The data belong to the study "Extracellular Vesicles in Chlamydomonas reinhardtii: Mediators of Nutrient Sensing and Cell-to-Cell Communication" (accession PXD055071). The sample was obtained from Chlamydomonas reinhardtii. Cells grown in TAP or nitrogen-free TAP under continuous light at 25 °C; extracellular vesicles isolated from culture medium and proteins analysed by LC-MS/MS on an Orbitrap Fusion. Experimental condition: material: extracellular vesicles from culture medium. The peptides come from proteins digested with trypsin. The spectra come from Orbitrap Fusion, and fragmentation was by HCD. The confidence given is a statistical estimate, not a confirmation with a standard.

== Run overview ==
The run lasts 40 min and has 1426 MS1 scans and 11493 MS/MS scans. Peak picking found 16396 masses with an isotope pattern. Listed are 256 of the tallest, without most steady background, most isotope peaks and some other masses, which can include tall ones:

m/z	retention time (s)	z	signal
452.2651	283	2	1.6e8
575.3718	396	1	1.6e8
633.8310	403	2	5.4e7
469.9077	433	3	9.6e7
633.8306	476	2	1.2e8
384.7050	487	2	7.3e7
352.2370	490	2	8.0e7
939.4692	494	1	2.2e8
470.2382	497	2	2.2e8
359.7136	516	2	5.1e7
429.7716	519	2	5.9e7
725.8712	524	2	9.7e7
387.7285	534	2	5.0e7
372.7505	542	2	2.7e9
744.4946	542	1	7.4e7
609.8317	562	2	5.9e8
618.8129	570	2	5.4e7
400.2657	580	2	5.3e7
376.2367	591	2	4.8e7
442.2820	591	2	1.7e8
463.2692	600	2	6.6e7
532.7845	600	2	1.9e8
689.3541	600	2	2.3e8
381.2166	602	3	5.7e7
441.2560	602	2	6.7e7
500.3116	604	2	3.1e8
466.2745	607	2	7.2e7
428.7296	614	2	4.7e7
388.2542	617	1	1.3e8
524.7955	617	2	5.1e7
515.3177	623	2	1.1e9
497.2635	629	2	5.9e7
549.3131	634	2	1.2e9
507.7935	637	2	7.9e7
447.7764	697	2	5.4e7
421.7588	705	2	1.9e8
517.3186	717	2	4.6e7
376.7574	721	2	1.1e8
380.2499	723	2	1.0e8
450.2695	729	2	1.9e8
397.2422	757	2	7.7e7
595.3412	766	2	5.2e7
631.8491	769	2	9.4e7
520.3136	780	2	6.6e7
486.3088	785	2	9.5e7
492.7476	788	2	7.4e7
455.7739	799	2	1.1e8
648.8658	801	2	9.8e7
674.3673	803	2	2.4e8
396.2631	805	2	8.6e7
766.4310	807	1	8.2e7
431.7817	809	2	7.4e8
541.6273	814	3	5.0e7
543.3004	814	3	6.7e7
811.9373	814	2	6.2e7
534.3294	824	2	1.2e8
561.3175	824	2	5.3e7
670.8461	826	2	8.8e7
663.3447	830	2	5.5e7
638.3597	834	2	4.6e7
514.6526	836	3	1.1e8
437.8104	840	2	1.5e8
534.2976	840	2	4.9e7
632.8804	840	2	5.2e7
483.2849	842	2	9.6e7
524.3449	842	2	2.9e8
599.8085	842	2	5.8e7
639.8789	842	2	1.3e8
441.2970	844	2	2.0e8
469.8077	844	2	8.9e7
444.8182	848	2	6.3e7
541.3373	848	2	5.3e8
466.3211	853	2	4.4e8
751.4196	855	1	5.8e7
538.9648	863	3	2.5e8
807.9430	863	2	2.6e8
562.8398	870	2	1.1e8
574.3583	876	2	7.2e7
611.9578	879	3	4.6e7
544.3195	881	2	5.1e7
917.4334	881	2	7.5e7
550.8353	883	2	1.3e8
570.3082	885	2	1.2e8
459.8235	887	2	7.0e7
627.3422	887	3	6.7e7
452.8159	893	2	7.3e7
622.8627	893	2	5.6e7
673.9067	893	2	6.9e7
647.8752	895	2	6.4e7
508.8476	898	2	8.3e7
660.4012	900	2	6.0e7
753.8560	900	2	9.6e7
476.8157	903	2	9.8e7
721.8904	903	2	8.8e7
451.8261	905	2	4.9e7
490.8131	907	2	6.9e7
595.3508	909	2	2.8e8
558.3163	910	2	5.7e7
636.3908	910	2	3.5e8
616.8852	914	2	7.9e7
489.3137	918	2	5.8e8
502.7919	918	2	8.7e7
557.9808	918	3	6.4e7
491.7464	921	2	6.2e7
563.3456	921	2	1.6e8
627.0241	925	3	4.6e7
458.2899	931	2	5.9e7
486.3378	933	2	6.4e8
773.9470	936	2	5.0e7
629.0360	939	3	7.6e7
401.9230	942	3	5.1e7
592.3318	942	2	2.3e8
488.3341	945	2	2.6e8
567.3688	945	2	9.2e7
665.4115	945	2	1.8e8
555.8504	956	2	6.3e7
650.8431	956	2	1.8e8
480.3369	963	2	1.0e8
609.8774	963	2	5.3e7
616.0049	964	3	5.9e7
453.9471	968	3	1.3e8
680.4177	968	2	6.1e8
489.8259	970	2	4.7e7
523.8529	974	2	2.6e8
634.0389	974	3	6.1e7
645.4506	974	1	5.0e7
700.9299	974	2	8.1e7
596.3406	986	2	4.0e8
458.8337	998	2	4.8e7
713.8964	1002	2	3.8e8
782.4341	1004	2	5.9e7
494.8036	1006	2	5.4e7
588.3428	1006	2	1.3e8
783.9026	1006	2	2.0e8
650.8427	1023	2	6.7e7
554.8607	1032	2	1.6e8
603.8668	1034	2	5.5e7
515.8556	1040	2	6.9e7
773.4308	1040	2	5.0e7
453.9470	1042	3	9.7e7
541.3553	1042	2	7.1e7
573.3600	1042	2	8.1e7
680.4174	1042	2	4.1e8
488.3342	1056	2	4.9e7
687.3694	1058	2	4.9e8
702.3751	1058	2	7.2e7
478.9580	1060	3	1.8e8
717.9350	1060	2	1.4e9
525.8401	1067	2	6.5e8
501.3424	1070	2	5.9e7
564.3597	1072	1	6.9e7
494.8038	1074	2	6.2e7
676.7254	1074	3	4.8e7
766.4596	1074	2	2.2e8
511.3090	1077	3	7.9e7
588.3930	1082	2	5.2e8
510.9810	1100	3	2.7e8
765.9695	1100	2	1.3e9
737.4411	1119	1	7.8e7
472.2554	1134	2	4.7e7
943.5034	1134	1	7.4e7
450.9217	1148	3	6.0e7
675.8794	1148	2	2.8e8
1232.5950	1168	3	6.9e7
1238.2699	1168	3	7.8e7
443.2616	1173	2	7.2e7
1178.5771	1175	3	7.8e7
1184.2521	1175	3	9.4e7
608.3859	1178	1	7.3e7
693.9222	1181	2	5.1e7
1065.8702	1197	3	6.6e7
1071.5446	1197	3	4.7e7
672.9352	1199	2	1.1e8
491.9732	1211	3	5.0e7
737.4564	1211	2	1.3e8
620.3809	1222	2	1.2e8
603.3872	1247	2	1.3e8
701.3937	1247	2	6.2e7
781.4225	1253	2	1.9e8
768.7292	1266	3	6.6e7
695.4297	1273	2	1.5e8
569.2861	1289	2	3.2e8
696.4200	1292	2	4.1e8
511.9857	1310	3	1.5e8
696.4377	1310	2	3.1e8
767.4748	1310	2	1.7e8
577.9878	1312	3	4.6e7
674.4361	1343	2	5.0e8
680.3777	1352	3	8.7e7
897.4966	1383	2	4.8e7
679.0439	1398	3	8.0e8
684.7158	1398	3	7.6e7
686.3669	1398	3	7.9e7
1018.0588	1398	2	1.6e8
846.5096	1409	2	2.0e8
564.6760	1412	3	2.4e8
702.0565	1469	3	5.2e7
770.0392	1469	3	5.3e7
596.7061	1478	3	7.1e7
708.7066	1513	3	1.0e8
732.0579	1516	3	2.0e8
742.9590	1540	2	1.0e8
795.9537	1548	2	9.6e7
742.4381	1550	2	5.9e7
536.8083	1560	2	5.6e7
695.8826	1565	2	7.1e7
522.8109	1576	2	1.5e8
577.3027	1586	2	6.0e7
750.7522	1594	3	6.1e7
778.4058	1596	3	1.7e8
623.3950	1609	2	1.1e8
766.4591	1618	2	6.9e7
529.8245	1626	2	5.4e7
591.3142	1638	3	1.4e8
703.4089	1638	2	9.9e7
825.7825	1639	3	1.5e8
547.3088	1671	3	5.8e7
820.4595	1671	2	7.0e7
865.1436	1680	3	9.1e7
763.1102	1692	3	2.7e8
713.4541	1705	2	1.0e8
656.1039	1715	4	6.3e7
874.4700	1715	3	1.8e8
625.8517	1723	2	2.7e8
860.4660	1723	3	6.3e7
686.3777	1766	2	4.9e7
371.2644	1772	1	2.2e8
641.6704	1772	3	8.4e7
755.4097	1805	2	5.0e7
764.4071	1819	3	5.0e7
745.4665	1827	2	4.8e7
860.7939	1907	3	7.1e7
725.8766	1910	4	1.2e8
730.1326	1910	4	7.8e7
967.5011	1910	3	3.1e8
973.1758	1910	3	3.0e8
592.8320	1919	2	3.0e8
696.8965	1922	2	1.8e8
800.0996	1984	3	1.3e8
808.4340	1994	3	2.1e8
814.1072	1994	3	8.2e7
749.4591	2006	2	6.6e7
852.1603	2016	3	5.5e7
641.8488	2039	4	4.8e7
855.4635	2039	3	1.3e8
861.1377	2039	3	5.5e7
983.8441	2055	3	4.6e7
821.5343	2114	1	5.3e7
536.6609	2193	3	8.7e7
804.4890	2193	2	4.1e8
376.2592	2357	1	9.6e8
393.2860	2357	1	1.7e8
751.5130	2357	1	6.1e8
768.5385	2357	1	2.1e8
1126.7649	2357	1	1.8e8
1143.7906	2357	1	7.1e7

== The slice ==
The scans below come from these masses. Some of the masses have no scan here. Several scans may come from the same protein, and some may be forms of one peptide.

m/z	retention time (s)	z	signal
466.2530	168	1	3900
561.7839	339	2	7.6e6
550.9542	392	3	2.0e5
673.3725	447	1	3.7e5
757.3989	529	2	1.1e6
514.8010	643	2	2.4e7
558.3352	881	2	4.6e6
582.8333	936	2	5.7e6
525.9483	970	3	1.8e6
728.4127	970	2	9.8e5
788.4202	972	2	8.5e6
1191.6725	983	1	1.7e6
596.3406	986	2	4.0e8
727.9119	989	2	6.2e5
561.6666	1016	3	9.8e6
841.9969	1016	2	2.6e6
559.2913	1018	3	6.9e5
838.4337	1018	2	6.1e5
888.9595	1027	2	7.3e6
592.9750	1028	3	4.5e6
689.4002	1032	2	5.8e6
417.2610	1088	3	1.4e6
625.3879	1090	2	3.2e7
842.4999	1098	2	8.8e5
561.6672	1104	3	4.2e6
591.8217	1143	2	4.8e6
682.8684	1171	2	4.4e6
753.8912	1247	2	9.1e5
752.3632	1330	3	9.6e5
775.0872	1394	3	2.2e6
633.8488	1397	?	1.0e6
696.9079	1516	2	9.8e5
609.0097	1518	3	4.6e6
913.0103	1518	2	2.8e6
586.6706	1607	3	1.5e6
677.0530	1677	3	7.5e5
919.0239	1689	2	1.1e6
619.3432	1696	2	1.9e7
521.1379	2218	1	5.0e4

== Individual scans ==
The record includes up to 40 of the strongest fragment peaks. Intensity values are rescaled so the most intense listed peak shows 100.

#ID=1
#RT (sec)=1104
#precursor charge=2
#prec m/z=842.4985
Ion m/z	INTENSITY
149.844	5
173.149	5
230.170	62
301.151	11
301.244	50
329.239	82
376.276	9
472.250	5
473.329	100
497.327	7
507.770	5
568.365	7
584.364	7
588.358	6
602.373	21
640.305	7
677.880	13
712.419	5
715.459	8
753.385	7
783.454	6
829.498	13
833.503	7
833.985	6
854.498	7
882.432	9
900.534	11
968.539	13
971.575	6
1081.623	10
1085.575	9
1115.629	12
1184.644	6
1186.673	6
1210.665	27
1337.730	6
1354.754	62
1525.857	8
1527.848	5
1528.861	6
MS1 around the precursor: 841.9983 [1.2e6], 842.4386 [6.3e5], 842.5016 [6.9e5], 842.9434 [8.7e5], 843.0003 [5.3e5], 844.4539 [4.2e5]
ID: [+229.1629]-VPAAGSAANIQ[+0.9840]PK[+229.1629] via the M+1 peak
Chance of being right: 90%
Protein: Flagellar associated protein (CHLRE_02g077800v5, A0A2K3E0C1)
Peak annotations: 230.17 tag ion, 301.24 a1, 329.24 b1, 376.28 y1, 473.33 y2, 497.33 b3, 568.37 b4, 584.36 y3-18, 602.37 y3, 677.88 y12(2+), 712.42 b6, 715.46 y4, 783.45 b7, 829.50 y5, 854.50 b8, 900.53 y6, 968.54 b9, 971.58 y7, 1081.62 b10, 1115.63 y9, 1186.67 y10, 1210.67 b11, 1337.73 y12-17, 1354.75 y12

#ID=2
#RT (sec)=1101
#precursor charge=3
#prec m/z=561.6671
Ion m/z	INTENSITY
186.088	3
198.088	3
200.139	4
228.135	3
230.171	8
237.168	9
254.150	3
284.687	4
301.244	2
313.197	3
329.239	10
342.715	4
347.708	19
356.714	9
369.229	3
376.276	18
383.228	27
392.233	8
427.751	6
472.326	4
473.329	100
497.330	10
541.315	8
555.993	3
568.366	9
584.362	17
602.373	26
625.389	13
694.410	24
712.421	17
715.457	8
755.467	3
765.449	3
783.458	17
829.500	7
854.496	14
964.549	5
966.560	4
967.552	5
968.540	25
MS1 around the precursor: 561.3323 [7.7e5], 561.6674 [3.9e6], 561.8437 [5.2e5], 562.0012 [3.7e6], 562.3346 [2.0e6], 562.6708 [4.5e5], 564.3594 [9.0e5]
ID: [+229.1629]-VPAAGSAANIQ[+0.9840]PK[+229.1629]
Chance of being right: 99%
Protein: Flagellar associated protein (CHLRE_02g077800v5, A0A2K3E0C1)
Peak annotations: 186.09 internal AN, 200.14 internal NI-28, 228.14 internal NI, 230.17 tag ion, 237.17 y2(2+), 301.24 a1, 329.24 b1, 376.28 y1, 473.33 y2, 497.33 b3, 555.99 precursor-17(3+), 568.37 b4, 584.36 y3-18, 602.37 y3, 625.39 b5, 694.41 b6-18, 712.42 b6, 715.46 y4, 755.47 a7, 765.45 b7-18, 783.46 b7, 829.50 y5, 854.50 b8, 968.54 b9

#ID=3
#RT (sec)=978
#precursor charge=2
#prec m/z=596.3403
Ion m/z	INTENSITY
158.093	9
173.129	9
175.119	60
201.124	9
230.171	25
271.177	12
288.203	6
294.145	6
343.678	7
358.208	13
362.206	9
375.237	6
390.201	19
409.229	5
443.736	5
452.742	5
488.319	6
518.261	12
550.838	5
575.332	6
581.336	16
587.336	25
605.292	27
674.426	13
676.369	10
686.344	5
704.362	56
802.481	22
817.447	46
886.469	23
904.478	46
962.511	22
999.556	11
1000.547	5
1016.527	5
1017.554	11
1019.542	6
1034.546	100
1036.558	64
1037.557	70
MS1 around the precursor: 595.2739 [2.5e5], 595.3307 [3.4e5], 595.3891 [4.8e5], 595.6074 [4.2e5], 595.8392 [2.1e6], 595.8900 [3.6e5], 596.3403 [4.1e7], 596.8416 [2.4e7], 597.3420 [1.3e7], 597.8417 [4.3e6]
ID: [+229.1629]-C[+57.0215]QSVLSIR
Chance of being right: 99%
Protein: Flagellar associated protein (CHLRE_02g077800v5, A0A2K3E0C1)
Peak annotations: 158.09 y1-17, 173.13 internal LS-28, 175.12 y1, 201.12 internal LS, 230.17 tag ion, 271.18 y2-17, 288.20 y2, 358.21 y3-17, 362.21 a1, 375.24 y3, 390.20 b1, 488.32 y4, 518.26 b2, 587.34 precursor-18(2+), 605.29 b3, 674.43 y6, 676.37 a4, 686.34 b4-18, 704.36 b4, 802.48 y7, 817.45 b5, 886.47 b6-18, 904.48 b6, 999.56 b7-18, 1017.55 b7

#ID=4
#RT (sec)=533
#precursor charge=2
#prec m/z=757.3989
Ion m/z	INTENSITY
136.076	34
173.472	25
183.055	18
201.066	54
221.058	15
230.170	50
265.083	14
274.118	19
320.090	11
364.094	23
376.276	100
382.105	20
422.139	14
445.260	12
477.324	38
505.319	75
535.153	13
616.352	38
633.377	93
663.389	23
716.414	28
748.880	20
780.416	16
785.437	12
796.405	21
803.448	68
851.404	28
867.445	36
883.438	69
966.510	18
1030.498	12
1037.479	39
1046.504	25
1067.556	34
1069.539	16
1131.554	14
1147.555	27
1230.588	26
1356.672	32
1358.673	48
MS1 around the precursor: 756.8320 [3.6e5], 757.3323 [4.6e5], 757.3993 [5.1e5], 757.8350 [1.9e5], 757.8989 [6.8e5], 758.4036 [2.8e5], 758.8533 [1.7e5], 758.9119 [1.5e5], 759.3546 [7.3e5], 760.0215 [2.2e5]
ID: [+229.1629]-SQYQDADTK[+229.1629]
Chance of being right: 98%
Protein: Calcium-transporting ATPase (CHLRE_12g505350v5, A0A2K3D2Z5)
Peak annotations: 136.08 Y immonium, 230.17 tag ion, 376.28 y1, 445.26 b2, 477.32 y2, 663.39 y4, 748.88 precursor-17(2+), 851.40 b5, 1037.48 b7, 1069.54 y7

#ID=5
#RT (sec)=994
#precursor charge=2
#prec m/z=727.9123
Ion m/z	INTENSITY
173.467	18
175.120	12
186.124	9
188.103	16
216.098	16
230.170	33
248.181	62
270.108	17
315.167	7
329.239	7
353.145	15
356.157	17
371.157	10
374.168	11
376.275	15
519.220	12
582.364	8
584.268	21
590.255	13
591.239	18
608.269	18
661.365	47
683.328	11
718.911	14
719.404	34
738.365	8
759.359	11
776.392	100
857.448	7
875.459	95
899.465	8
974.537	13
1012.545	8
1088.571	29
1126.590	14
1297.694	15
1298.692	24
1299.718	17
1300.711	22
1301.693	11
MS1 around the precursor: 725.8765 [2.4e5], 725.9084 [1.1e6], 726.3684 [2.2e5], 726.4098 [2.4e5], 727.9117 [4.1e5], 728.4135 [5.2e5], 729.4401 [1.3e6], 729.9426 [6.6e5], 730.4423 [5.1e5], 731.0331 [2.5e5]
ID: [+229.1629]-VNISPEGGTVPR
Chance of being right: 90%
Protein: Uncharacterized protein (CHLRE_01g025400v5, A0A2K3E6E5)
Peak annotations: 175.12 y1, 230.17 tag ion, 329.24 b1, 718.91 precursor-18(2+), 719.40 precursor-17(2+), 899.47 y9, 1012.55 y10, 1126.59 y11

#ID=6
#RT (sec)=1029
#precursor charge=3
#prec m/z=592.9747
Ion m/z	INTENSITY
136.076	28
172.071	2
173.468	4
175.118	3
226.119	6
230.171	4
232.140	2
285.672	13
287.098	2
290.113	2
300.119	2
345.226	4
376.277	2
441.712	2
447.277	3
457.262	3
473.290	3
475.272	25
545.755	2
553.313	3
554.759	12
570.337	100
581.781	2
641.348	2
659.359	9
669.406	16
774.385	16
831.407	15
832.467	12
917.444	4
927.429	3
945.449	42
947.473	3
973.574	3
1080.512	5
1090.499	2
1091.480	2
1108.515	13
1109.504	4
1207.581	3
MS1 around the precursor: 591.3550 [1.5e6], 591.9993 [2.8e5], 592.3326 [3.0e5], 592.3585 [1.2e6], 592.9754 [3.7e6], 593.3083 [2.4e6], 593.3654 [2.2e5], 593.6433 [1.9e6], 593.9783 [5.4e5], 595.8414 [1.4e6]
ID: [+229.1629]-TGSPSDGNYVPQLGR
Chance of being right: 99%
Protein: Flagellar associated protein (CHLRE_02g077800v5, A0A2K3E0C1)
Peak annotations: 136.08 Y immonium, 172.07 internal GN, 175.12 y1, 226.12 internal PQ, 230.17 tag ion, 232.14 y2, 285.67 y5(2+), 287.10 internal DGN, 300.12 internal PSD, 345.23 y3, 447.28 a3, 457.26 b3-18, 473.29 y4, 475.27 b3, 553.31 y5-17, 570.34 y5, 641.35 b5-18, 659.36 b5, 669.41 y6, 774.39 b6, 831.41 b7, 832.47 y7, 927.43 b8-18, 945.45 b8, 1080.51 a9, 1090.50 b9-18, 1091.48 b9-17, 1108.52 b9, 1207.58 b10

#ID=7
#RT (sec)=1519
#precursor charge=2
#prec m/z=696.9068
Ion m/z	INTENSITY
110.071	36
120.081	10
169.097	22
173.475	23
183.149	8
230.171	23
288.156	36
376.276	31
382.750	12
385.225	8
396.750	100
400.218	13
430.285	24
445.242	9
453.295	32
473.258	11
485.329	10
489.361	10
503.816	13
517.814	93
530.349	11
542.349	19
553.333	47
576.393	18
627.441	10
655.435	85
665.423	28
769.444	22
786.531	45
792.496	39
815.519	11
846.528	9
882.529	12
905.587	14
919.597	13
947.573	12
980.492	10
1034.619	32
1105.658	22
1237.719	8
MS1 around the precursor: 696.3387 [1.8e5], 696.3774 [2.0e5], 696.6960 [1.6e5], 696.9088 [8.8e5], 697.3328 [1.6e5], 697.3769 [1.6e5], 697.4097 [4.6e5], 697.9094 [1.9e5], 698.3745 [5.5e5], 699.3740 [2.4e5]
ID: [+229.1629]-LAAGLHLEAPAT
Chance of being right: 99%
Protein: Ribosomal protein L19 (CHLRE_02g075700v5, A8IA18)
Peak annotations: 110.07 H immonium, 169.10 internal AP, 230.17 tag ion, 288.16 y3, 396.75 b6(2+), 453.30 b7(2+), 485.33 b3, 517.81 b8(2+), 542.35 b4, 553.33 b9(2+), 627.44 a5, 655.44 b5, 792.50 b6, 905.59 b7, 1034.62 b8, 1105.66 b9

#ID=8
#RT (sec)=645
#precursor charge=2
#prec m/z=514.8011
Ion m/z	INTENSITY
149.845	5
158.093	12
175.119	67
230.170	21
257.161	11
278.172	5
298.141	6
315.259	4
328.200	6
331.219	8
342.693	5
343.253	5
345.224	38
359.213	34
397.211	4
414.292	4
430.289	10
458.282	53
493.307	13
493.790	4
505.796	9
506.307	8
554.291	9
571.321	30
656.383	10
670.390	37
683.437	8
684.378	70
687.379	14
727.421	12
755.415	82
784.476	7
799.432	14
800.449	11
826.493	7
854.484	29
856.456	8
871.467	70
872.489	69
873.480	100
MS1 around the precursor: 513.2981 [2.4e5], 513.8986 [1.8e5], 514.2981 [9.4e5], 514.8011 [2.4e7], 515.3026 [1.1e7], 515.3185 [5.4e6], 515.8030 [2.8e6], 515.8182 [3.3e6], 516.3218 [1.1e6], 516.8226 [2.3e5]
ID: [+229.1629]-EVPEAVR
Chance of being right: 95%
Protein: Calcium-transporting ATPase (CHLRE_12g505350v5, A0A2K3D2Z5)
Peak annotations: 158.09 y1-17, 175.12 y1, 230.17 tag ion, 257.16 y2-17, 298.14 internal PEA, 328.20 y3-17, 331.22 a1, 345.22 y3, 359.21 b1, 397.21 internal VPEA, 430.29 a2, 458.28 b2, 505.80 precursor-18(2+), 554.29 y5-17, 571.32 y5, 656.38 a4, 670.39 y6, 684.38 b4, 727.42 a5, 755.42 b5, 826.49 a6, 854.48 b6

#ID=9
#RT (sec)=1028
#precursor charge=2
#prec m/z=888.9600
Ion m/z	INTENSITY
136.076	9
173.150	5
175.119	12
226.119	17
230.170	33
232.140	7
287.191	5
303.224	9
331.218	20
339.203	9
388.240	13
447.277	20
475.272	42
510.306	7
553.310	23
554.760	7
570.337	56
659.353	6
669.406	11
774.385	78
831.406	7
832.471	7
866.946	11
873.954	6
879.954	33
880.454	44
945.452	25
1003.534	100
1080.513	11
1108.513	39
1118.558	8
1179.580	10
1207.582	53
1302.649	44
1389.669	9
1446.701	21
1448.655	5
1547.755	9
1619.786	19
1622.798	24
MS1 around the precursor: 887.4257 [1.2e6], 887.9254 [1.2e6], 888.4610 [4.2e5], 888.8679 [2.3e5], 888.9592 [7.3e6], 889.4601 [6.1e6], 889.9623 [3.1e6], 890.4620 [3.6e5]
Same neutral mass as scan 6, in a different charge state and at about the same time. Shared peaks include scan 6's b8, b9, b10, y1, y2, y5, y6 and y7.
ID: [+229.1629]-TGSPSDGNYVPQLGR
Chance of being right: 99%
Protein: Flagellar associated protein (CHLRE_02g077800v5, A0A2K3E0C1)
Peak annotations: 136.08 Y immonium, 175.12 y1, 226.12 internal PQ, 230.17 tag ion, 232.14 y2, 303.22 a1, 331.22 b1, 339.20 internal PQL, 388.24 b2, 447.28 a3, 475.27 b3, 553.31 y5-17, 570.34 y5, 659.35 b5, 669.41 y6, 774.39 b6, 831.41 b7, 832.47 y7, 879.95 precursor-18(2+), 880.45 precursor-17(2+), 945.45 b8, 1003.53 y9, 1080.51 a9, 1108.51 b9, 1118.56 y10, 1179.58 a10, 1207.58 b10, 1302.65 y12, 1389.67 y13, 1446.70 y14

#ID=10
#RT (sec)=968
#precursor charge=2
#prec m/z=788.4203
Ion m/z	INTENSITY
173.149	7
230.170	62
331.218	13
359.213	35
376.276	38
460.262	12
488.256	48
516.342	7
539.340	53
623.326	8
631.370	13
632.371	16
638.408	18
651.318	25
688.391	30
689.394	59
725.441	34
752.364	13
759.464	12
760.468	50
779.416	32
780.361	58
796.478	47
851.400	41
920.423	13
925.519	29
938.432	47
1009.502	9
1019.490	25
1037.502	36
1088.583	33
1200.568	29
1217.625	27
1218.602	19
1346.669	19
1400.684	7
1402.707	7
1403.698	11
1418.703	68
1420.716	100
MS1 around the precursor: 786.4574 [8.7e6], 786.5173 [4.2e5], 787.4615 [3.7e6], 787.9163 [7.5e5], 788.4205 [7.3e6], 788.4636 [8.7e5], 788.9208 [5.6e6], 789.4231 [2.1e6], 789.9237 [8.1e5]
ID: [+229.1629]-EEYEASVYK[+229.1629]
Chance of being right: 99%
Protein: Calcium-transporting ATPase (CHLRE_12g505350v5, A0A2K3D2Z5)
Peak annotations: 230.17 tag ion, 331.22 a1, 359.21 b1, 376.28 y1, 460.26 a2, 488.26 b2, 539.34 y2, 623.33 a3, 638.41 y3, 651.32 b3, 725.44 y4, 752.36 a4, 779.42 precursor-18(2+), 780.36 b4, 796.48 y5, 851.40 b5, 920.42 b6-18, 925.52 y6, 938.43 b6, 1009.50 a7, 1019.49 b7-18, 1037.50 b7, 1088.58 y7, 1200.57 b8, 1217.63 y8

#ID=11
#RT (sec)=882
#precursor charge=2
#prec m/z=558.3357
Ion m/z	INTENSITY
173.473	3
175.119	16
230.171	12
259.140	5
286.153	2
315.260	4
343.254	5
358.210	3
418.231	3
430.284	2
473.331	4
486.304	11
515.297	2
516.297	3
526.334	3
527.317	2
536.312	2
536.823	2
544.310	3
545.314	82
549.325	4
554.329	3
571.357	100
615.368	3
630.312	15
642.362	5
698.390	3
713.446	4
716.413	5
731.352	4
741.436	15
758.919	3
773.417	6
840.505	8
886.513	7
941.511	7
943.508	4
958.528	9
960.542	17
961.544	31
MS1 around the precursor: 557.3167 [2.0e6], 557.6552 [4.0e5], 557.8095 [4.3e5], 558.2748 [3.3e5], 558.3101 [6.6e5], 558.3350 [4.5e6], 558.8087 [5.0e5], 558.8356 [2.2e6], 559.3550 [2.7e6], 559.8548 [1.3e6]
ID: [+229.1629]-LSDPVVTR
Chance of being right: 95%
Protein: Fe2OG dioxygenase domain-containing protein (CHLRE_02g084450v5, A0A2K3E0R9)
Peak annotations: 175.12 y1, 230.17 tag ion, 259.14 y2-17, 315.26 a1, 343.25 b1, 358.21 y3-17, 430.28 b2, 545.31 b3, 549.33 precursor-18(2+), 554.33 y5-17, 571.36 y5, 642.36 b4, 713.45 a5, 741.44 b5, 773.42 y7, 840.51 b6

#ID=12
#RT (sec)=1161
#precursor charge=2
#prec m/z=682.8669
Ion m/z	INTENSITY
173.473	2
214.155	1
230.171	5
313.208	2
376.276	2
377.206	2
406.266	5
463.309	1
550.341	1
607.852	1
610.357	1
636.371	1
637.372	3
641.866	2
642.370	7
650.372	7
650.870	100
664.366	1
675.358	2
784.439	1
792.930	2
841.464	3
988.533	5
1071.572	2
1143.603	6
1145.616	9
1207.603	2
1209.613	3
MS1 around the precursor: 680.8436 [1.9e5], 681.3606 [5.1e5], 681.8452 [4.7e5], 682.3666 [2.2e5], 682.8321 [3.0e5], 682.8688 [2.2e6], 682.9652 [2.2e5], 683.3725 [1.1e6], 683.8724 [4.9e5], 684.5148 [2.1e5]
ID: [+229.1629]-M[+15.9949]FGFSSSK[+229.1629]
Chance of being right: 90%
Protein: Calcium-transporting ATPase (CHLRE_12g505350v5, A0A2K3D2Z5)
Peak annotations: 230.17 tag ion, 376.28 y1, 377.21 b1, 463.31 y2, 550.34 y3, 637.37 y4, 650.87 precursor-64(2+), 664.37 b4-64, 784.44 y5, 841.46 y6, 988.53 y7

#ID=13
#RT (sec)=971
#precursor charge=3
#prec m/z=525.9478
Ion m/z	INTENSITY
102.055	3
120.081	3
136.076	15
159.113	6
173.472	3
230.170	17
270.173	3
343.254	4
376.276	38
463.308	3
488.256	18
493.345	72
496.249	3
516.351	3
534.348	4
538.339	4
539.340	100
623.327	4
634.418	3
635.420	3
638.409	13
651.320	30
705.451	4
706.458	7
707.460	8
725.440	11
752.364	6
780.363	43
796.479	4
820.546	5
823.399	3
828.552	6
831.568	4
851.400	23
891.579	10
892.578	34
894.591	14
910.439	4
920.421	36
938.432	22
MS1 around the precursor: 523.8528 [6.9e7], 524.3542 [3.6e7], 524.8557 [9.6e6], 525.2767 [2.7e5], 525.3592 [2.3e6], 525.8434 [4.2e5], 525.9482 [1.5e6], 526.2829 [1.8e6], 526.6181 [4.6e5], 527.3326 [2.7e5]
The same neutral mass as scan 10, in a different charge state and at about the same time. Shared peaks include scan 10's b4, b5, b6, y1, y2, y3, y4 and y5.
ID: [+229.1629]-EEYEASVYK[+229.1629]
Chance of being right: 99%
Protein: Calcium-transporting ATPase (CHLRE_12g505350v5, A0A2K3D2Z5)
Peak annotations: 102.06 E immonium, 136.08 Y immonium, 230.17 tag ion, 270.17 y2(2+), 376.28 y1, 488.26 b2, 539.34 y2, 623.33 a3, 638.41 y3, 651.32 b3, 725.44 y4, 752.36 a4, 780.36 b4, 796.48 y5, 823.40 a5, 851.40 b5, 910.44 a6, 920.42 b6-18, 938.43 b6

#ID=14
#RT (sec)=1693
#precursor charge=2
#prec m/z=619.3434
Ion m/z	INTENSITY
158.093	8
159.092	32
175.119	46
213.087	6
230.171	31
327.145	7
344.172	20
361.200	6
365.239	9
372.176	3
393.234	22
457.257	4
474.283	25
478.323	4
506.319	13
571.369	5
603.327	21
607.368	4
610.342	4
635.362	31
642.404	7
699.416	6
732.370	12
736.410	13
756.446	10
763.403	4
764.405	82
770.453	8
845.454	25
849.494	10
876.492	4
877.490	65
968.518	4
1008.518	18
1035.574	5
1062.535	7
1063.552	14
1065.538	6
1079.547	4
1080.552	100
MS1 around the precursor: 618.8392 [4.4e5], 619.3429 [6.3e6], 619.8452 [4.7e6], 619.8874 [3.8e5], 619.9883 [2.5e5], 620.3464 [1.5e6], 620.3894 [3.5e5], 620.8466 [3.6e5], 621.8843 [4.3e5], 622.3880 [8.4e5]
ID: [+229.1629]-YIEELWR
Chance of being right: 98%
Protein: Ribosomal protein L15 (CHLRE_02g091100v5, A0A2K3E189)
Peak annotations: 158.09 y1-17, 159.09 W immonium, 175.12 y1, 230.17 tag ion, 344.17 y2-17, 361.20 y2, 365.24 a1, 372.18 internal IEE, 393.23 b1, 457.26 y3-17, 474.28 y3, 478.32 a2, 506.32 b2, 603.33 y4, 607.37 a3, 610.34 precursor-18(2+), 635.36 b3, 732.37 y5, 736.41 a4, 764.41 b4, 845.45 y6, 849.49 a5, 877.49 b5

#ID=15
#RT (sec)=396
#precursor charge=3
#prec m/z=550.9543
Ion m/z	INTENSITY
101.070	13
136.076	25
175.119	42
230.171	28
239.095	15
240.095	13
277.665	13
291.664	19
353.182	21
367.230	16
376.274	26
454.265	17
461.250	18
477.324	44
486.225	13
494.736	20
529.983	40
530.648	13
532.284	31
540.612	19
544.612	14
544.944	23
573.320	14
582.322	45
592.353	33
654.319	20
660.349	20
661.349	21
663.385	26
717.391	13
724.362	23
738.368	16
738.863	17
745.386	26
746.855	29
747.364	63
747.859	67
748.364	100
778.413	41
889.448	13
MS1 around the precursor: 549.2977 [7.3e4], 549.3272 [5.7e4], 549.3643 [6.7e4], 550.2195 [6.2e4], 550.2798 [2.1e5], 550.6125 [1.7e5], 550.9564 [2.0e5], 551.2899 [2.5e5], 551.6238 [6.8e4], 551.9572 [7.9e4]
Compared with scan 4, this peptide measures about 137.06 Da heavier. The peaks in common include that scan's y1, y2 and y4. Moved by the same mass: that scan's b2 to 582.32 (b3 here).
ID: [+229.1629]-HSQYQDADTK[+229.1629]
Chance of being right: 99%
Protein: Calcium-transporting ATPase (CHLRE_12g505350v5, A0A2K3D2Z5)
Peak annotations: 101.07 Q immonium, 136.08 Y immonium, 230.17 tag ion, 291.66 b3(2+), 367.23 b1, 376.27 y1, 454.27 b2, 477.32 y2, 486.23 b6-17(2+), 494.74 b6(2+), 544.94 precursor-18(3+), 582.32 b3, 592.35 y3, 663.39 y4, 717.39 a4, 745.39 b4, 778.41 y5, 889.45 y6-17

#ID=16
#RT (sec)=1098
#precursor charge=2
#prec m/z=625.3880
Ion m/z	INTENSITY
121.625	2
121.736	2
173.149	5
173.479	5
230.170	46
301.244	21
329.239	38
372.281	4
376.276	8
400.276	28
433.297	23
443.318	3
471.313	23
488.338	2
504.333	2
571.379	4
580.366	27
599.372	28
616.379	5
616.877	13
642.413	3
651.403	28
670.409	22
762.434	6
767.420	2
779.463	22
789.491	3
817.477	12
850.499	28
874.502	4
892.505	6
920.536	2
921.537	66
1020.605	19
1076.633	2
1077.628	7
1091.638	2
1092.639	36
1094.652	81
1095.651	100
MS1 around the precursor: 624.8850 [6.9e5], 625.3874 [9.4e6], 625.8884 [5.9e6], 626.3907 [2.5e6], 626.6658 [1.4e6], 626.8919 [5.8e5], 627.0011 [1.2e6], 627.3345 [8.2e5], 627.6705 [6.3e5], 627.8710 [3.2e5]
ID: [+229.1629]-VAAQAFGK[+229.1629]
Chance of being right: 99%
Protein: Flagellar associated protein (CHLRE_02g077800v5, A0A2K3E0C1)
Peak annotations: 230.17 tag ion, 301.24 a1, 329.24 b1, 372.28 a2, 376.28 y1, 400.28 b2, 433.30 y2, 443.32 a3, 471.31 b3, 571.38 a4, 580.37 y3, 599.37 b4, 616.38 precursor-18(2+), 616.88 precursor-17(2+), 642.41 a5, 651.40 y4, 670.41 b5, 762.43 y5-17, 779.46 y5, 817.48 b6, 850.50 y6, 874.50 b7, 921.54 y7

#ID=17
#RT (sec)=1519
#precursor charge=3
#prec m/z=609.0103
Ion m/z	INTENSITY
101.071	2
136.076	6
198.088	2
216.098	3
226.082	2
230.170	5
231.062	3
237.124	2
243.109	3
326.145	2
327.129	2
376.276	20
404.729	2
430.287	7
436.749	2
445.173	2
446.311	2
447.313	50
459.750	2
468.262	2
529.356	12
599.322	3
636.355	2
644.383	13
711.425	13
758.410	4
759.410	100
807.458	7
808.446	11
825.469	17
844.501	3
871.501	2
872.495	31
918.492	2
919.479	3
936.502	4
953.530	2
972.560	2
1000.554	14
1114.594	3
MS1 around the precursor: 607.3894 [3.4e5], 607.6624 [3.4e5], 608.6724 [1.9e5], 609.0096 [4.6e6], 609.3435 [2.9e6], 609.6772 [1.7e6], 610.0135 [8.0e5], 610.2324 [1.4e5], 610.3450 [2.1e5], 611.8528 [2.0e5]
ID: [+229.1629]-SLVDDIQNTYAK[+229.1629]
Chance of being right: 99%
Protein: Flagellar associated protein (CHLRE_02g077800v5, A0A2K3E0C1)
Peak annotations: 101.07 Q immonium, 136.08 Y immonium, 198.09 internal NT-18, 216.10 internal NT, 230.17 tag ion, 231.06 internal DD, 243.11 internal QN, 376.28 y1, 404.73 y5-17(2+), 430.29 b2, 447.31 y2, 468.26 y6-18(2+), 529.36 b3, 644.38 b4, 711.43 y4, 759.41 b5, 807.46 y5-18, 808.45 y5-17, 825.47 y5, 844.50 a6, 872.50 b6, 936.50 y6-17, 953.53 y6, 972.56 a7, 1000.55 b7, 1114.59 b8

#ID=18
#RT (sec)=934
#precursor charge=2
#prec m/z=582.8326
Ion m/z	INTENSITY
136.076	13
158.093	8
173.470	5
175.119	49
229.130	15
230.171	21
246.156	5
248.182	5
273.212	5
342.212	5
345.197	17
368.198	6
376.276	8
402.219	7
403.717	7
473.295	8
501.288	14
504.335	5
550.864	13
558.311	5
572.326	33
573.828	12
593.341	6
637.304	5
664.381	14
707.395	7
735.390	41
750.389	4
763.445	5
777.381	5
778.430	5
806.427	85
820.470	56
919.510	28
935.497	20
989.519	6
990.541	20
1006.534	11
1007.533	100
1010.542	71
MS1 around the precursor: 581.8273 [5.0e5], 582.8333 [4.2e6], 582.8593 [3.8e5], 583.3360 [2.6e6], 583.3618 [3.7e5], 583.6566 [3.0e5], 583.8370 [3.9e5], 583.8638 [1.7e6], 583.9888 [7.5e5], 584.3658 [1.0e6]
ID: [+229.1629]-DGVAYAIAR
Chance of being right: 99%
Protein: Pyrrolo-quinoline quinone repeat domain-containing protein (CHLRE_01g017600v5, A0A2K3E5U2)
Peak annotations: 136.08 Y immonium, 158.09 y1-17, 175.12 y1, 229.13 y2-17, 230.17 tag ion, 246.16 y2, 342.21 y3-17, 345.20 b1, 402.22 b2, 473.30 a3, 501.29 b3, 572.33 b4, 573.83 precursor-18(2+), 593.34 y5, 664.38 y6, 707.40 a5, 735.39 b5, 763.45 y7, 778.43 a6, 806.43 b6, 820.47 y8, 919.51 b7, 990.54 b8

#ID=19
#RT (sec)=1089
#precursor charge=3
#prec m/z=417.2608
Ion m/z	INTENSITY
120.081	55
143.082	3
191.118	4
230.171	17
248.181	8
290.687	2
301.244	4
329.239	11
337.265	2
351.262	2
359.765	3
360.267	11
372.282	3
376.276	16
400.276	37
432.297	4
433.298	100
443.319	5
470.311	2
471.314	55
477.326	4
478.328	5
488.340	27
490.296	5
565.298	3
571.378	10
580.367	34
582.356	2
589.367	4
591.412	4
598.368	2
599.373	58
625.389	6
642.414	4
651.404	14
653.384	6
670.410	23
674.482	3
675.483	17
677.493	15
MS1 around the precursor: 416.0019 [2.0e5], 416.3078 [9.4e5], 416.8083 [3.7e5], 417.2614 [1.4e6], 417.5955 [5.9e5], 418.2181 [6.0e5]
Same neutral mass as scan 16, in a different charge state and at about the same time. The peaks in common include scan 16's b2, b3, b4, b5, y1, y2, y3 and y4.
ID: [+229.1629]-VAAQAFGK[+229.1629]
Chance of being right: 99%
Protein: Flagellar associated protein (CHLRE_02g077800v5, A0A2K3E0C1)
Peak annotations: 120.08 F immonium, 143.08 internal AA, 230.17 tag ion, 290.69 y3(2+), 301.24 a1, 329.24 b1, 372.28 a2, 376.28 y1, 400.28 b2, 433.30 y2, 443.32 a3, 471.31 b3, 571.38 a4, 580.37 y3, 599.37 b4, 625.39 precursor(2+), 642.41 a5, 651.40 y4, 653.38 b5-17, 670.41 b5

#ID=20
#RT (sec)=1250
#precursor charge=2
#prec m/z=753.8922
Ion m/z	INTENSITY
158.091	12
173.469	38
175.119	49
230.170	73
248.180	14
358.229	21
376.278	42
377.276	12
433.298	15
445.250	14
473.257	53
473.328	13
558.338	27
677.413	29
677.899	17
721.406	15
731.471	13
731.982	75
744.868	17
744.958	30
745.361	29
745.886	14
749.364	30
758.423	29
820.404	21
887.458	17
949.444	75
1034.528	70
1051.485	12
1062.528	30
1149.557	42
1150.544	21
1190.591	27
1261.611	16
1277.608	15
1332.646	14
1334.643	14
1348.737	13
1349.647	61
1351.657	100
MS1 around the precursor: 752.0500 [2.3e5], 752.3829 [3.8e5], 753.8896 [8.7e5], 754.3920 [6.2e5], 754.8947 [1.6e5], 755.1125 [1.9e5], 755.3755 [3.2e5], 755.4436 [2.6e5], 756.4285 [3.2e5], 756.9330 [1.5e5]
ID: [+229.1629]-QDFEAELQAAR
Chance of being right: 99%
Protein: Uncharacterized protein (CHLRE_10g424000v5, A0A2K3D9D7)
Peak annotations: 158.09 y1-17, 175.12 y1, 230.17 tag ion, 358.23 b1, 445.25 y4, 473.26 b2, 558.34 y5, 749.36 b4, 758.42 y7, 820.40 b5, 887.46 y8, 949.44 b6, 1034.53 y9, 1062.53 b7, 1149.56 y10, 1190.59 b8, 1261.61 b9, 1332.65 b10

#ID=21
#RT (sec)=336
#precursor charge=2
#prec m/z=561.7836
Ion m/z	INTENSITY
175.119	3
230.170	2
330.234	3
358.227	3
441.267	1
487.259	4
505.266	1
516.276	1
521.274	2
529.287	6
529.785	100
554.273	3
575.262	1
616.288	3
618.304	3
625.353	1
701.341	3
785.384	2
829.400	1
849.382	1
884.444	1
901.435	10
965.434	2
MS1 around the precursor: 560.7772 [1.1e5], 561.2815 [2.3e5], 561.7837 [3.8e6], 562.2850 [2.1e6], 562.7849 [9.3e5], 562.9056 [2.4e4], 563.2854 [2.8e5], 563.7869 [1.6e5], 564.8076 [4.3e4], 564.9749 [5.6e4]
ID: [+229.1629]-QM[+15.9949]PSC[+57.0215]VR
Chance of being right: 90%
Protein: Ribosomal protein L15 (CHLRE_02g091100v5, A0A2K3E189)
Peak annotations: 175.12 y1, 230.17 tag ion, 330.23 a1, 358.23 b1, 441.27 b2-64, 487.26 b2-18, 505.27 b2, 529.79 precursor-64(2+), 618.30 y5, 625.35 b4-64, 701.34 y6-64, 785.38 b5-64, 849.38 b5

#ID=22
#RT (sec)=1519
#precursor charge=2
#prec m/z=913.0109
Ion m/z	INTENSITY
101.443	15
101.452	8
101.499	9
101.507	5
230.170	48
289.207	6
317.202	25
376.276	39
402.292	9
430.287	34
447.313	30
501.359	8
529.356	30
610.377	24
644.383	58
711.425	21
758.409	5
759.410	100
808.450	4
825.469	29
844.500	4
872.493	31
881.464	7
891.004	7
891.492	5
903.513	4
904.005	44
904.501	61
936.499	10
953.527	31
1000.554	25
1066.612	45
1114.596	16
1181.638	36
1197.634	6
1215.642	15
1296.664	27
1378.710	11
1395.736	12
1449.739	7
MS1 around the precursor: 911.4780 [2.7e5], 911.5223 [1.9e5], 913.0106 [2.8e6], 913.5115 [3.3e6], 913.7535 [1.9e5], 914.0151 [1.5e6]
The same neutral mass as scan 17, in a different charge state and at about the same time. The peaks in common include scan 17's b6, b7, b8, y1, y2, y4, y5 and y6.
ID: [+229.1629]-SLVDDIQNTYAK[+229.1629]
Chance of being right: 99%
Protein: Flagellar associated protein (CHLRE_02g077800v5, A0A2K3E0C1)
Peak annotations: 230.17 tag ion, 289.21 a1, 317.20 b1, 376.28 y1, 402.29 a2, 430.29 b2, 447.31 y2, 501.36 a3, 529.36 b3, 610.38 y3, 644.38 b4, 711.43 y4, 759.41 b5, 825.47 y5, 844.50 a6, 872.49 b6, 904.01 precursor-18(2+), 904.50 precursor-17(2+), 936.50 y6-17, 953.53 y6, 1000.55 b7, 1066.61 y7, 1114.60 b8, 1181.64 y8, 1197.63 b9-18, 1215.64 b9, 1296.66 y9, 1378.71 b10, 1395.74 y10, 1449.74 b11

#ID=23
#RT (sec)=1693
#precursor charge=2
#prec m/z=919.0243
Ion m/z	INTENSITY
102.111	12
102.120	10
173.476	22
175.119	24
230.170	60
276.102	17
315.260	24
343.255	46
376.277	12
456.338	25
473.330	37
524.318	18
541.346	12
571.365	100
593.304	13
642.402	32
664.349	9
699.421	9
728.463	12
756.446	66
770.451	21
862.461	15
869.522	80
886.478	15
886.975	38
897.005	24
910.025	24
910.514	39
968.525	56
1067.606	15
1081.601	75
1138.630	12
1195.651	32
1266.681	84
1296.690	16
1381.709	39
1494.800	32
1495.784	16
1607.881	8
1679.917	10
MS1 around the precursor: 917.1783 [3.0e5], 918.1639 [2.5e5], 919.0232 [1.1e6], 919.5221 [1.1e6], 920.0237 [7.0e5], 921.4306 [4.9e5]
ID: [+229.1629]-LLDANPDVAGTPLGVR
Chance of being right: 99%
Protein: Pherophorin domain-containing protein (CHLRE_07g325850v5, A0A2K3DJI5)
Peak annotations: 175.12 y1, 230.17 tag ion, 315.26 a1, 343.26 b1, 456.34 b2, 524.32 y5-17, 541.35 y5, 571.37 b3, 642.40 b4, 699.42 y7, 756.45 b5, 770.45 y8, 869.52 y9, 910.03 precursor-18(2+), 910.51 precursor-17(2+), 968.53 b7, 1081.60 y11, 1138.63 b9, 1195.65 b10, 1266.68 y13, 1296.69 b11, 1381.71 y14, 1494.80 y15

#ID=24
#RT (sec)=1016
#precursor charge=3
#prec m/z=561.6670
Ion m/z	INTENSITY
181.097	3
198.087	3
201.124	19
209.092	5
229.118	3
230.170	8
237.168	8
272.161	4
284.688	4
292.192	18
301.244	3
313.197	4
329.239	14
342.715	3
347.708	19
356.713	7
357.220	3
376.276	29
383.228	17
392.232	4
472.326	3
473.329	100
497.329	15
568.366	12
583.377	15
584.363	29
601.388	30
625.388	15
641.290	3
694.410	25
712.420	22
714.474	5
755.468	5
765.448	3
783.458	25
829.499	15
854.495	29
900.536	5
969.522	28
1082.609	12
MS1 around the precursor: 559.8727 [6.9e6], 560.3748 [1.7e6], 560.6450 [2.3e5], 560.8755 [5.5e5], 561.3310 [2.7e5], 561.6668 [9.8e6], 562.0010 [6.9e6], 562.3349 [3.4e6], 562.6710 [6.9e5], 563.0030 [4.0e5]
The same precursor as scan 2. A modification may sit on another residue here, which would move the fragments between the two sites. Recurring here: scan 2's b5, b6, b7, b8, y1, y2, y2(2+) and y5.
ID: [+229.1629]-VPAAGSAAN[+0.9840]IQPK[+229.1629]
Chance of being right: 99%
Protein: Flagellar associated protein (CHLRE_02g077800v5, A0A2K3E0C1)
Peak annotations: 201.12 internal N[+0.9840]I-28, 229.12 internal N[+0.9840]I, 230.17 tag ion, 237.17 y2(2+), 301.24 a1, 329.24 b1, 376.28 y1, 473.33 y2, 497.33 b3, 568.37 b4, 583.38 y3-18, 584.36 y3-17, 601.39 y3, 625.39 b5, 694.41 b6-18, 712.42 b6, 714.47 y4, 765.45 b7-18, 783.46 b7, 829.50 y5, 854.50 b8, 900.54 y6, 969.52 b9, 1082.61 b10

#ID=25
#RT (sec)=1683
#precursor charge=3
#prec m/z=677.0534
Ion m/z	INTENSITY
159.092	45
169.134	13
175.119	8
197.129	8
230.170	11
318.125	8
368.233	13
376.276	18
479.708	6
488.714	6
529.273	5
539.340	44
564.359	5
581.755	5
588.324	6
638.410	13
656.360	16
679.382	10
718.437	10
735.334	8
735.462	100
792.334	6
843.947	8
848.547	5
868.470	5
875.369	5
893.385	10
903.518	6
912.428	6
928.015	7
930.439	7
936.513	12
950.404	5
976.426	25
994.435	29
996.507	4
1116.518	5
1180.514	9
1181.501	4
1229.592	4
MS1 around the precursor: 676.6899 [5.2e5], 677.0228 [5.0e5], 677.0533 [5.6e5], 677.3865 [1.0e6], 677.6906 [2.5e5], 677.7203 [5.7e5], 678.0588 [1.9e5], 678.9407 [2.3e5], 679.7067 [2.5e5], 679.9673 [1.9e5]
ID: [+229.1629]-LLFDGQLQSIRPGAER
Chance of being right: 75%
Runners-up: none of these - 25%
Protein: Uncharacterized protein (CHLRE_08g367200v5, A0A2K3DGZ2), if the peptide is right
Peak annotations: 175.12 y1, 230.17 tag ion, 529.27 y5, 656.36 y12(2+), 718.44 b4, 843.95 y15(2+), 868.47 y8-17, 903.52 b6, 928.02 b15(2+), 996.51 y9-17

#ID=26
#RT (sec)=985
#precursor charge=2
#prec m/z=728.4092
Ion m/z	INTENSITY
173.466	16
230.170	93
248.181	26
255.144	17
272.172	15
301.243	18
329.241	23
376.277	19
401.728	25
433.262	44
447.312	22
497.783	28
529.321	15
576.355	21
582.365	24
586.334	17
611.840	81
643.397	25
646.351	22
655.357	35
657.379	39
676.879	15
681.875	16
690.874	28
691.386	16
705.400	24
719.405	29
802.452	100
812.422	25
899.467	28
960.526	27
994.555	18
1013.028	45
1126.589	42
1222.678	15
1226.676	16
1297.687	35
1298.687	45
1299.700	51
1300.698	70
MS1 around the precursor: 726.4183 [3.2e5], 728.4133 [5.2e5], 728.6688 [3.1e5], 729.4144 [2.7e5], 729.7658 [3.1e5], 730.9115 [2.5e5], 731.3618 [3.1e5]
ID: [+229.1629]-VNISPEGGTVPR via the M+1 peak
Chance of being right: 55%
Runners-up: none of these - 45%
Protein: Uncharacterized protein (CHLRE_01g025400v5, A0A2K3E6E5), if the peptide is right
Peak annotations: 230.17 tag ion, 255.14 y2-17, 272.17 y2, 301.24 a1, 329.24 b1, 586.33 y6, 643.40 b4, 719.41 precursor-17(2+), 812.42 y8, 899.47 y9, 1126.59 y11

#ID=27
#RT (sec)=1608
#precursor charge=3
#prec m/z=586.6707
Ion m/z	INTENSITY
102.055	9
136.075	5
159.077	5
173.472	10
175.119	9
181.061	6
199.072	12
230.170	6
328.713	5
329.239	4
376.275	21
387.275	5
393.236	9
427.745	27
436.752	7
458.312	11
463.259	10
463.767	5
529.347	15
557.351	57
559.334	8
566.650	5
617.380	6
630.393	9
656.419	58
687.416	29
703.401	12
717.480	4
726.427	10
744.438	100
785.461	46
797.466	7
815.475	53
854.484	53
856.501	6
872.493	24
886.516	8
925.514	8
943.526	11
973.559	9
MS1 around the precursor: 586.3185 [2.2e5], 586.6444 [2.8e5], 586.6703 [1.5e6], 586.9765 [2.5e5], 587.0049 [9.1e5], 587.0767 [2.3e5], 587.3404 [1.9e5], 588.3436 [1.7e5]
ID: [+229.1629]-VLDVESAAGGTAAVLR
Chance of being right: 99%
Protein: Pyrrolo-quinoline quinone repeat domain-containing protein (CHLRE_01g017600v5, A0A2K3E5U2)
Peak annotations: 102.06 E immonium, 159.08 internal SA, 175.12 y1, 230.17 tag ion, 329.24 b1, 387.28 y3, 458.31 y4, 529.35 y5, 557.35 b3, 630.39 y6, 656.42 b4, 687.42 y7, 726.43 y8-18, 744.44 y8, 785.46 b5, 797.47 y9-18, 815.48 y9, 854.48 b6-18, 872.49 b6, 886.52 y10, 925.51 b7-18, 943.53 b7

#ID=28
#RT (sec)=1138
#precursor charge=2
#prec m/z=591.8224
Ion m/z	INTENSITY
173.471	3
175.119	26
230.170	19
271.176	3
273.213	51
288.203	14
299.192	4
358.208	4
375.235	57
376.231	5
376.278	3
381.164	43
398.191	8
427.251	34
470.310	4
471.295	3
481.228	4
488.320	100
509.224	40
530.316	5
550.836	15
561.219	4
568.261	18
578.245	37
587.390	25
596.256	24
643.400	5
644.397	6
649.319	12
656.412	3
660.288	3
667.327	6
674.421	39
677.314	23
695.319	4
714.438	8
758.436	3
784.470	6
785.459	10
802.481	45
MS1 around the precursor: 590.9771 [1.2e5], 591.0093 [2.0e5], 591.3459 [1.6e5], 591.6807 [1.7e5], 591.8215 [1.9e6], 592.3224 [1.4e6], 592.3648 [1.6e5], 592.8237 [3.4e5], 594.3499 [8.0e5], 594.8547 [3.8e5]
Against scan 3, the neutral mass is about 9.04 Da lighter. Shared peaks include that scan's y1, y2, y3, y4, y6 and y7. Moved by the same mass: scan 3's b1 to 381.16, b2 to 509.22, b3 to 596.26, b4 to 695.32.
ID: [+229.1629]-C[+47.9847]QSVLSIR
Chance of being right: 90%
Protein: Flagellar associated protein (CHLRE_02g077800v5, A0A2K3E0C1)
Peak annotations: 175.12 y1, 230.17 tag ion, 271.18 y2-17, 288.20 y2, 358.21 y3-17, 375.24 y3, 381.16 b1, 470.31 y4-18, 471.30 y4-17, 481.23 a2, 488.32 y4, 509.22 b2, 568.26 a3, 578.25 b3-18, 587.39 y5, 596.26 b3, 656.41 y6-18, 667.33 a4, 674.42 y6, 677.31 b4-18, 695.32 b4, 784.47 y7-18, 785.46 y7-17, 802.48 y7

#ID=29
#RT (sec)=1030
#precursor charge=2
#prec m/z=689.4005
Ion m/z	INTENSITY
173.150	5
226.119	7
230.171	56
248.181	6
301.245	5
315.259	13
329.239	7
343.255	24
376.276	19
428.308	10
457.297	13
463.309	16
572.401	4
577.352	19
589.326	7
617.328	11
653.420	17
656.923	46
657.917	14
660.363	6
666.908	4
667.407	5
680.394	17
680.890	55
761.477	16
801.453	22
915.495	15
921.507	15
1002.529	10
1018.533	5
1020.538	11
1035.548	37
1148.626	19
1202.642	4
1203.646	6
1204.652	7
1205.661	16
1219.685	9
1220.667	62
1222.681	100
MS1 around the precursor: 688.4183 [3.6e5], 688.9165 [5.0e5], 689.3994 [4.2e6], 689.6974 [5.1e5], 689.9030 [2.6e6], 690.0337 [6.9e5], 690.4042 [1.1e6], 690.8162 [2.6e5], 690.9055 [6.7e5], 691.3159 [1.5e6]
ID: [+229.1629]-LNC[+57.0215]ALNSK[+229.1629]
Chance of being right: 99%
Protein: Calcium-transporting ATPase (CHLRE_12g505350v5, A0A2K3D2Z5)
Peak annotations: 230.17 tag ion, 315.26 a1, 343.26 b1, 376.28 y1, 457.30 b2, 463.31 y2, 577.35 y3, 617.33 b3, 680.39 precursor-18(2+), 680.89 precursor-17(2+), 761.48 y5, 801.45 b5, 915.50 b6, 921.51 y6, 1002.53 b7, 1018.53 y7-17, 1035.55 y7

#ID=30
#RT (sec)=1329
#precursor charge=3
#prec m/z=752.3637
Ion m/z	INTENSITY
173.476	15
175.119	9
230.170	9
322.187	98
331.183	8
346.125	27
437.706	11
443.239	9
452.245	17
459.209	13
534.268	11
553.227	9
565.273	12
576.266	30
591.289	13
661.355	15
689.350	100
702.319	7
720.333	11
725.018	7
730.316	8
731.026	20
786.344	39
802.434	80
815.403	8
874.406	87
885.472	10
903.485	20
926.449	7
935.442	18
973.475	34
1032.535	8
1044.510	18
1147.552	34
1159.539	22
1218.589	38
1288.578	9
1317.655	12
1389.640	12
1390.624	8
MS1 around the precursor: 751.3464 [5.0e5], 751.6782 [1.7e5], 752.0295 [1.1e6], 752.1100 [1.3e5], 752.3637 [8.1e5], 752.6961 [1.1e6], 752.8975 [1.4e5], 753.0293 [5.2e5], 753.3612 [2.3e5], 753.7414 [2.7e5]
ID: [+229.1629]-EC[+57.0215]GILTEDAVAM[+15.9949]EGPDFR
Chance of being right: 90%
Protein: Calcium-transporting ATPase (CHLRE_12g505350v5, A0A2K3D2Z5)
Peak annotations: 175.12 y1, 230.17 tag ion, 322.19 y2, 346.13 internal TED, 459.21 internal LTED, 534.27 y4, 576.27 b3, 591.29 y5, 661.36 a4, 689.35 b4, 702.32 y6-18, 720.33 y6, 731.03 precursor-64(3+), 802.43 b5, 874.41 y8-64, 885.47 b6-18, 903.49 b6, 973.48 y9-64, 1044.51 y10-64, 1147.55 b8, 1159.54 y11-64, 1218.59 b9, 1288.58 y12-64, 1317.66 b10

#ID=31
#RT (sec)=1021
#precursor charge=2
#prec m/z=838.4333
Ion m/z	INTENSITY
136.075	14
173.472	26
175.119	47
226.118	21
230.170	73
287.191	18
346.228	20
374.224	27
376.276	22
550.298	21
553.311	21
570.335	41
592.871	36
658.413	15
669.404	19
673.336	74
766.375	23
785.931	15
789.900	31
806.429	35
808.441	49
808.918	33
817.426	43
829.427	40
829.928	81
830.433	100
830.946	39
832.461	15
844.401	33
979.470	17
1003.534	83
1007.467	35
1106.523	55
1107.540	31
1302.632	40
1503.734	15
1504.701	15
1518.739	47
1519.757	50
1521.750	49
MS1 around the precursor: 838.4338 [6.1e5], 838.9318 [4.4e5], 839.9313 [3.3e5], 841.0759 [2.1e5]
Relative to scan 6, the neutral mass is about 101.05 Da lighter. Shared peaks include that scan's y1, y5, y6 and y7. Moved by the same mass: that scan's b3 to 374.22 (b2 here), b6 to 673.34 (b5 here), b8 to 844.40 (b7 here), b9 to 1007.47 (b8 here), b10 to 1106.52 (b9 here).
ID: [+229.1629]-GSPSDGNYVPQLGR
Chance of being right: 99%
Protein: Flagellar associated protein (CHLRE_02g077800v5, A0A2K3E0C1)
Peak annotations: 136.08 Y immonium, 175.12 y1, 226.12 internal PQ, 230.17 tag ion, 287.19 b1, 346.23 a2, 374.22 b2, 553.31 y5-17, 570.34 y5, 669.40 y6, 673.34 b5, 829.43 precursor-18(2+), 829.93 precursor-17(2+), 830.43 precursor-17(2+) M+1, 832.46 y7, 844.40 b7, 979.47 a8, 1003.53 y9, 1007.47 b8, 1106.52 b9, 1302.63 y12

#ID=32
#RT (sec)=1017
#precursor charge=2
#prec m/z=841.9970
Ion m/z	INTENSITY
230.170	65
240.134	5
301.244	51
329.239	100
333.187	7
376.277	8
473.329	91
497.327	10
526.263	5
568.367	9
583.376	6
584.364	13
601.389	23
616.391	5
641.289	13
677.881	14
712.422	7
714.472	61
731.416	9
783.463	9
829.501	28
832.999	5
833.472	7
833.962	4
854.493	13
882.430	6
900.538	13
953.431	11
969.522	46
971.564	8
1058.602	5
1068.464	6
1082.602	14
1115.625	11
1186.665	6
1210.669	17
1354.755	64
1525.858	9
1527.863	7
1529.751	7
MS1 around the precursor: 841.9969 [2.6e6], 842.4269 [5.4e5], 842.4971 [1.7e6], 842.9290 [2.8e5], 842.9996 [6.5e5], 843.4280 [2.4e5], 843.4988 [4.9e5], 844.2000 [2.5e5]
The same neutral mass as scan 2, in a different charge state. A modification may sit on another residue here, which would move the fragments between the two sites. Shared peaks include scan 2's b3, b4, b6, b7, b8, y1, y2 and y5.
ID: [+229.1629]-VPAAGSAAN[+0.9840]IQPK[+229.1629]
Chance of being right: 99%
Protein: Flagellar associated protein (CHLRE_02g077800v5, A0A2K3E0C1)
Peak annotations: 230.17 tag ion, 240.13 internal PAA, 301.24 a1, 329.24 b1, 376.28 y1, 473.33 y2, 497.33 b3, 568.37 b4, 583.38 y3-18, 584.36 y3-17, 601.39 y3, 677.88 y12(2+), 712.42 b6, 714.47 y4, 783.46 b7, 829.50 y5, 833.00 precursor-18(2+), 854.49 b8, 900.54 y6, 969.52 b9, 971.56 y7, 1058.60 y8, 1082.60 b10, 1115.63 y9, 1186.67 y10, 1210.67 b11, 1354.76 y12

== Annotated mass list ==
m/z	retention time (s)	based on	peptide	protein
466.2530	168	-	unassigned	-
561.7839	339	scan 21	[+229.1629]-QM[+15.9949]PSC[+57.0215]VR	Ribosomal protein L15 (A0A2K3E189)
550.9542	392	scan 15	[+229.1629]-HSQYQDADTK[+229.1629]	Calcium-transporting ATPase (A0A2K3D2Z5)
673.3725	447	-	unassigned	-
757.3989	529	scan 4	[+229.1629]-SQYQDADTK[+229.1629]	Calcium-transporting ATPase (A0A2K3D2Z5)
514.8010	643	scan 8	[+229.1629]-EVPEAVR	Calcium-transporting ATPase (A0A2K3D2Z5)
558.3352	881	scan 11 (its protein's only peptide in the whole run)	[+229.1629]-LSDPVVTR	Fe2OG dioxygenase domain-containing protein (A0A2K3E0R9) (rests on one peptide)
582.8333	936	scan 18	[+229.1629]-DGVAYAIAR	Pyrrolo-quinoline quinone repeat domain-containing protein (A0A2K3E5U2)
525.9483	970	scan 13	[+229.1629]-EEYEASVYK[+229.1629]	Calcium-transporting ATPase (A0A2K3D2Z5)
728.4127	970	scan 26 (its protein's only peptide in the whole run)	[+229.1629]-VNISPEGGTVPR via the M+1 peak (uncertain)	Uncharacterized protein (A0A2K3E6E5), if the peptide is right (rests on one peptide)
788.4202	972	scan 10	[+229.1629]-EEYEASVYK[+229.1629]	Calcium-transporting ATPase (A0A2K3D2Z5)
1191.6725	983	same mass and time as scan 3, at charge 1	[+229.1629]-C[+57.0215]QSVLSIR	Flagellar associated protein (A0A2K3E0C1)
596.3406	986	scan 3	[+229.1629]-C[+57.0215]QSVLSIR	Flagellar associated protein (A0A2K3E0C1)
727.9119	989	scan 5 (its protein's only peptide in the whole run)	[+229.1629]-VNISPEGGTVPR	Uncharacterized protein (A0A2K3E6E5) (rests on one peptide)
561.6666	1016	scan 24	[+229.1629]-VPAAGSAAN[+0.9840]IQPK[+229.1629]	Flagellar associated protein (A0A2K3E0C1)
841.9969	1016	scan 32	[+229.1629]-VPAAGSAAN[+0.9840]IQPK[+229.1629]	Flagellar associated protein (A0A2K3E0C1)
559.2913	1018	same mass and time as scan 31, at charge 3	[+229.1629]-GSPSDGNYVPQLGR	Flagellar associated protein (A0A2K3E0C1)
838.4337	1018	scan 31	[+229.1629]-GSPSDGNYVPQLGR	Flagellar associated protein (A0A2K3E0C1)
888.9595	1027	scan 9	[+229.1629]-TGSPSDGNYVPQLGR	Flagellar associated protein (A0A2K3E0C1)
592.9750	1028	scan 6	[+229.1629]-TGSPSDGNYVPQLGR	Flagellar associated protein (A0A2K3E0C1)
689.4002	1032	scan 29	[+229.1629]-LNC[+57.0215]ALNSK[+229.1629]	Calcium-transporting ATPase (A0A2K3D2Z5)
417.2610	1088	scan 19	[+229.1629]-VAAQAFGK[+229.1629]	Flagellar associated protein (A0A2K3E0C1)
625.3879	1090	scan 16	[+229.1629]-VAAQAFGK[+229.1629]	Flagellar associated protein (A0A2K3E0C1)
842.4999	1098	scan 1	[+229.1629]-VPAAGSAANIQ[+0.9840]PK[+229.1629] via the M+1 peak	Flagellar associated protein (A0A2K3E0C1)
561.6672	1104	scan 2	[+229.1629]-VPAAGSAANIQ[+0.9840]PK[+229.1629]	Flagellar associated protein (A0A2K3E0C1)
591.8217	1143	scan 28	[+229.1629]-C[+47.9847]QSVLSIR	Flagellar associated protein (A0A2K3E0C1)
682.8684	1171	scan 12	[+229.1629]-M[+15.9949]FGFSSSK[+229.1629]	Calcium-transporting ATPase (A0A2K3D2Z5)
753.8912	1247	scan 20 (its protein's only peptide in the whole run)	[+229.1629]-QDFEAELQAAR	Uncharacterized protein (A0A2K3D9D7) (rests on one peptide)
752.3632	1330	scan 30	[+229.1629]-EC[+57.0215]GILTEDAVAM[+15.9949]EGPDFR	Calcium-transporting ATPase (A0A2K3D2Z5)
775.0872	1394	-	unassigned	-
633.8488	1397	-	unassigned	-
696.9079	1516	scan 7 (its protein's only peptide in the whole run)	[+229.1629]-LAAGLHLEAPAT	Ribosomal protein L19 (A8IA18) (rests on one peptide)
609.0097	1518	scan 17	[+229.1629]-SLVDDIQNTYAK[+229.1629]	Flagellar associated protein (A0A2K3E0C1)
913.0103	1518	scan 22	[+229.1629]-SLVDDIQNTYAK[+229.1629]	Flagellar associated protein (A0A2K3E0C1)
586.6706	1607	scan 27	[+229.1629]-VLDVESAAGGTAAVLR	Pyrrolo-quinoline quinone repeat domain-containing protein (A0A2K3E5U2)
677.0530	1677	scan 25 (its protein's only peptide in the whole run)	[+229.1629]-LLFDGQLQSIRPGAER (uncertain)	Uncharacterized protein (A0A2K3DGZ2), if the peptide is right (rests on one peptide)
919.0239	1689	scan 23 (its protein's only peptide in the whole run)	[+229.1629]-LLDANPDVAGTPLGVR	Pherophorin domain-containing protein (A0A2K3DJI5) (rests on one peptide)
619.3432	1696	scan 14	[+229.1629]-YIEELWR	Ribosomal protein L15 (A0A2K3E189)
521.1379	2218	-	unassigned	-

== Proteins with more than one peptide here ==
- Scans 1, 2, 3, 6, 9, 16, 17, 19, 22, 24, 28, 31 and 32: 6 peptides of Flagellar associated protein (CHLRE_02g077800v5, A0A2K3E0C1). These scans cover residues 205-212, 395-406, 702-716, 728-735 and 747-759 of its 813 residues.
- Scans 4, 8, 10, 12, 13, 15, 29 and 30: 7 peptides of Calcium-transporting ATPase (CHLRE_12g505350v5, A0A2K3D2Z5). These scans cover residues 420-427, 464-480, 587-593, 619-636 and 941-950 of its 1127 residues.
- Scans 14 and 21: 2 peptides of Ribosomal protein L15 (CHLRE_02g091100v5, A0A2K3E189). These scans cover residues 34-40 and 60-66 of its 232 residues.
- Scans 18 and 27: 2 peptides of Pyrrolo-quinoline quinone repeat domain-containing protein (CHLRE_01g017600v5, A0A2K3E5U2). These scans cover residues 603-611 and 976-991 of its 1038 residues.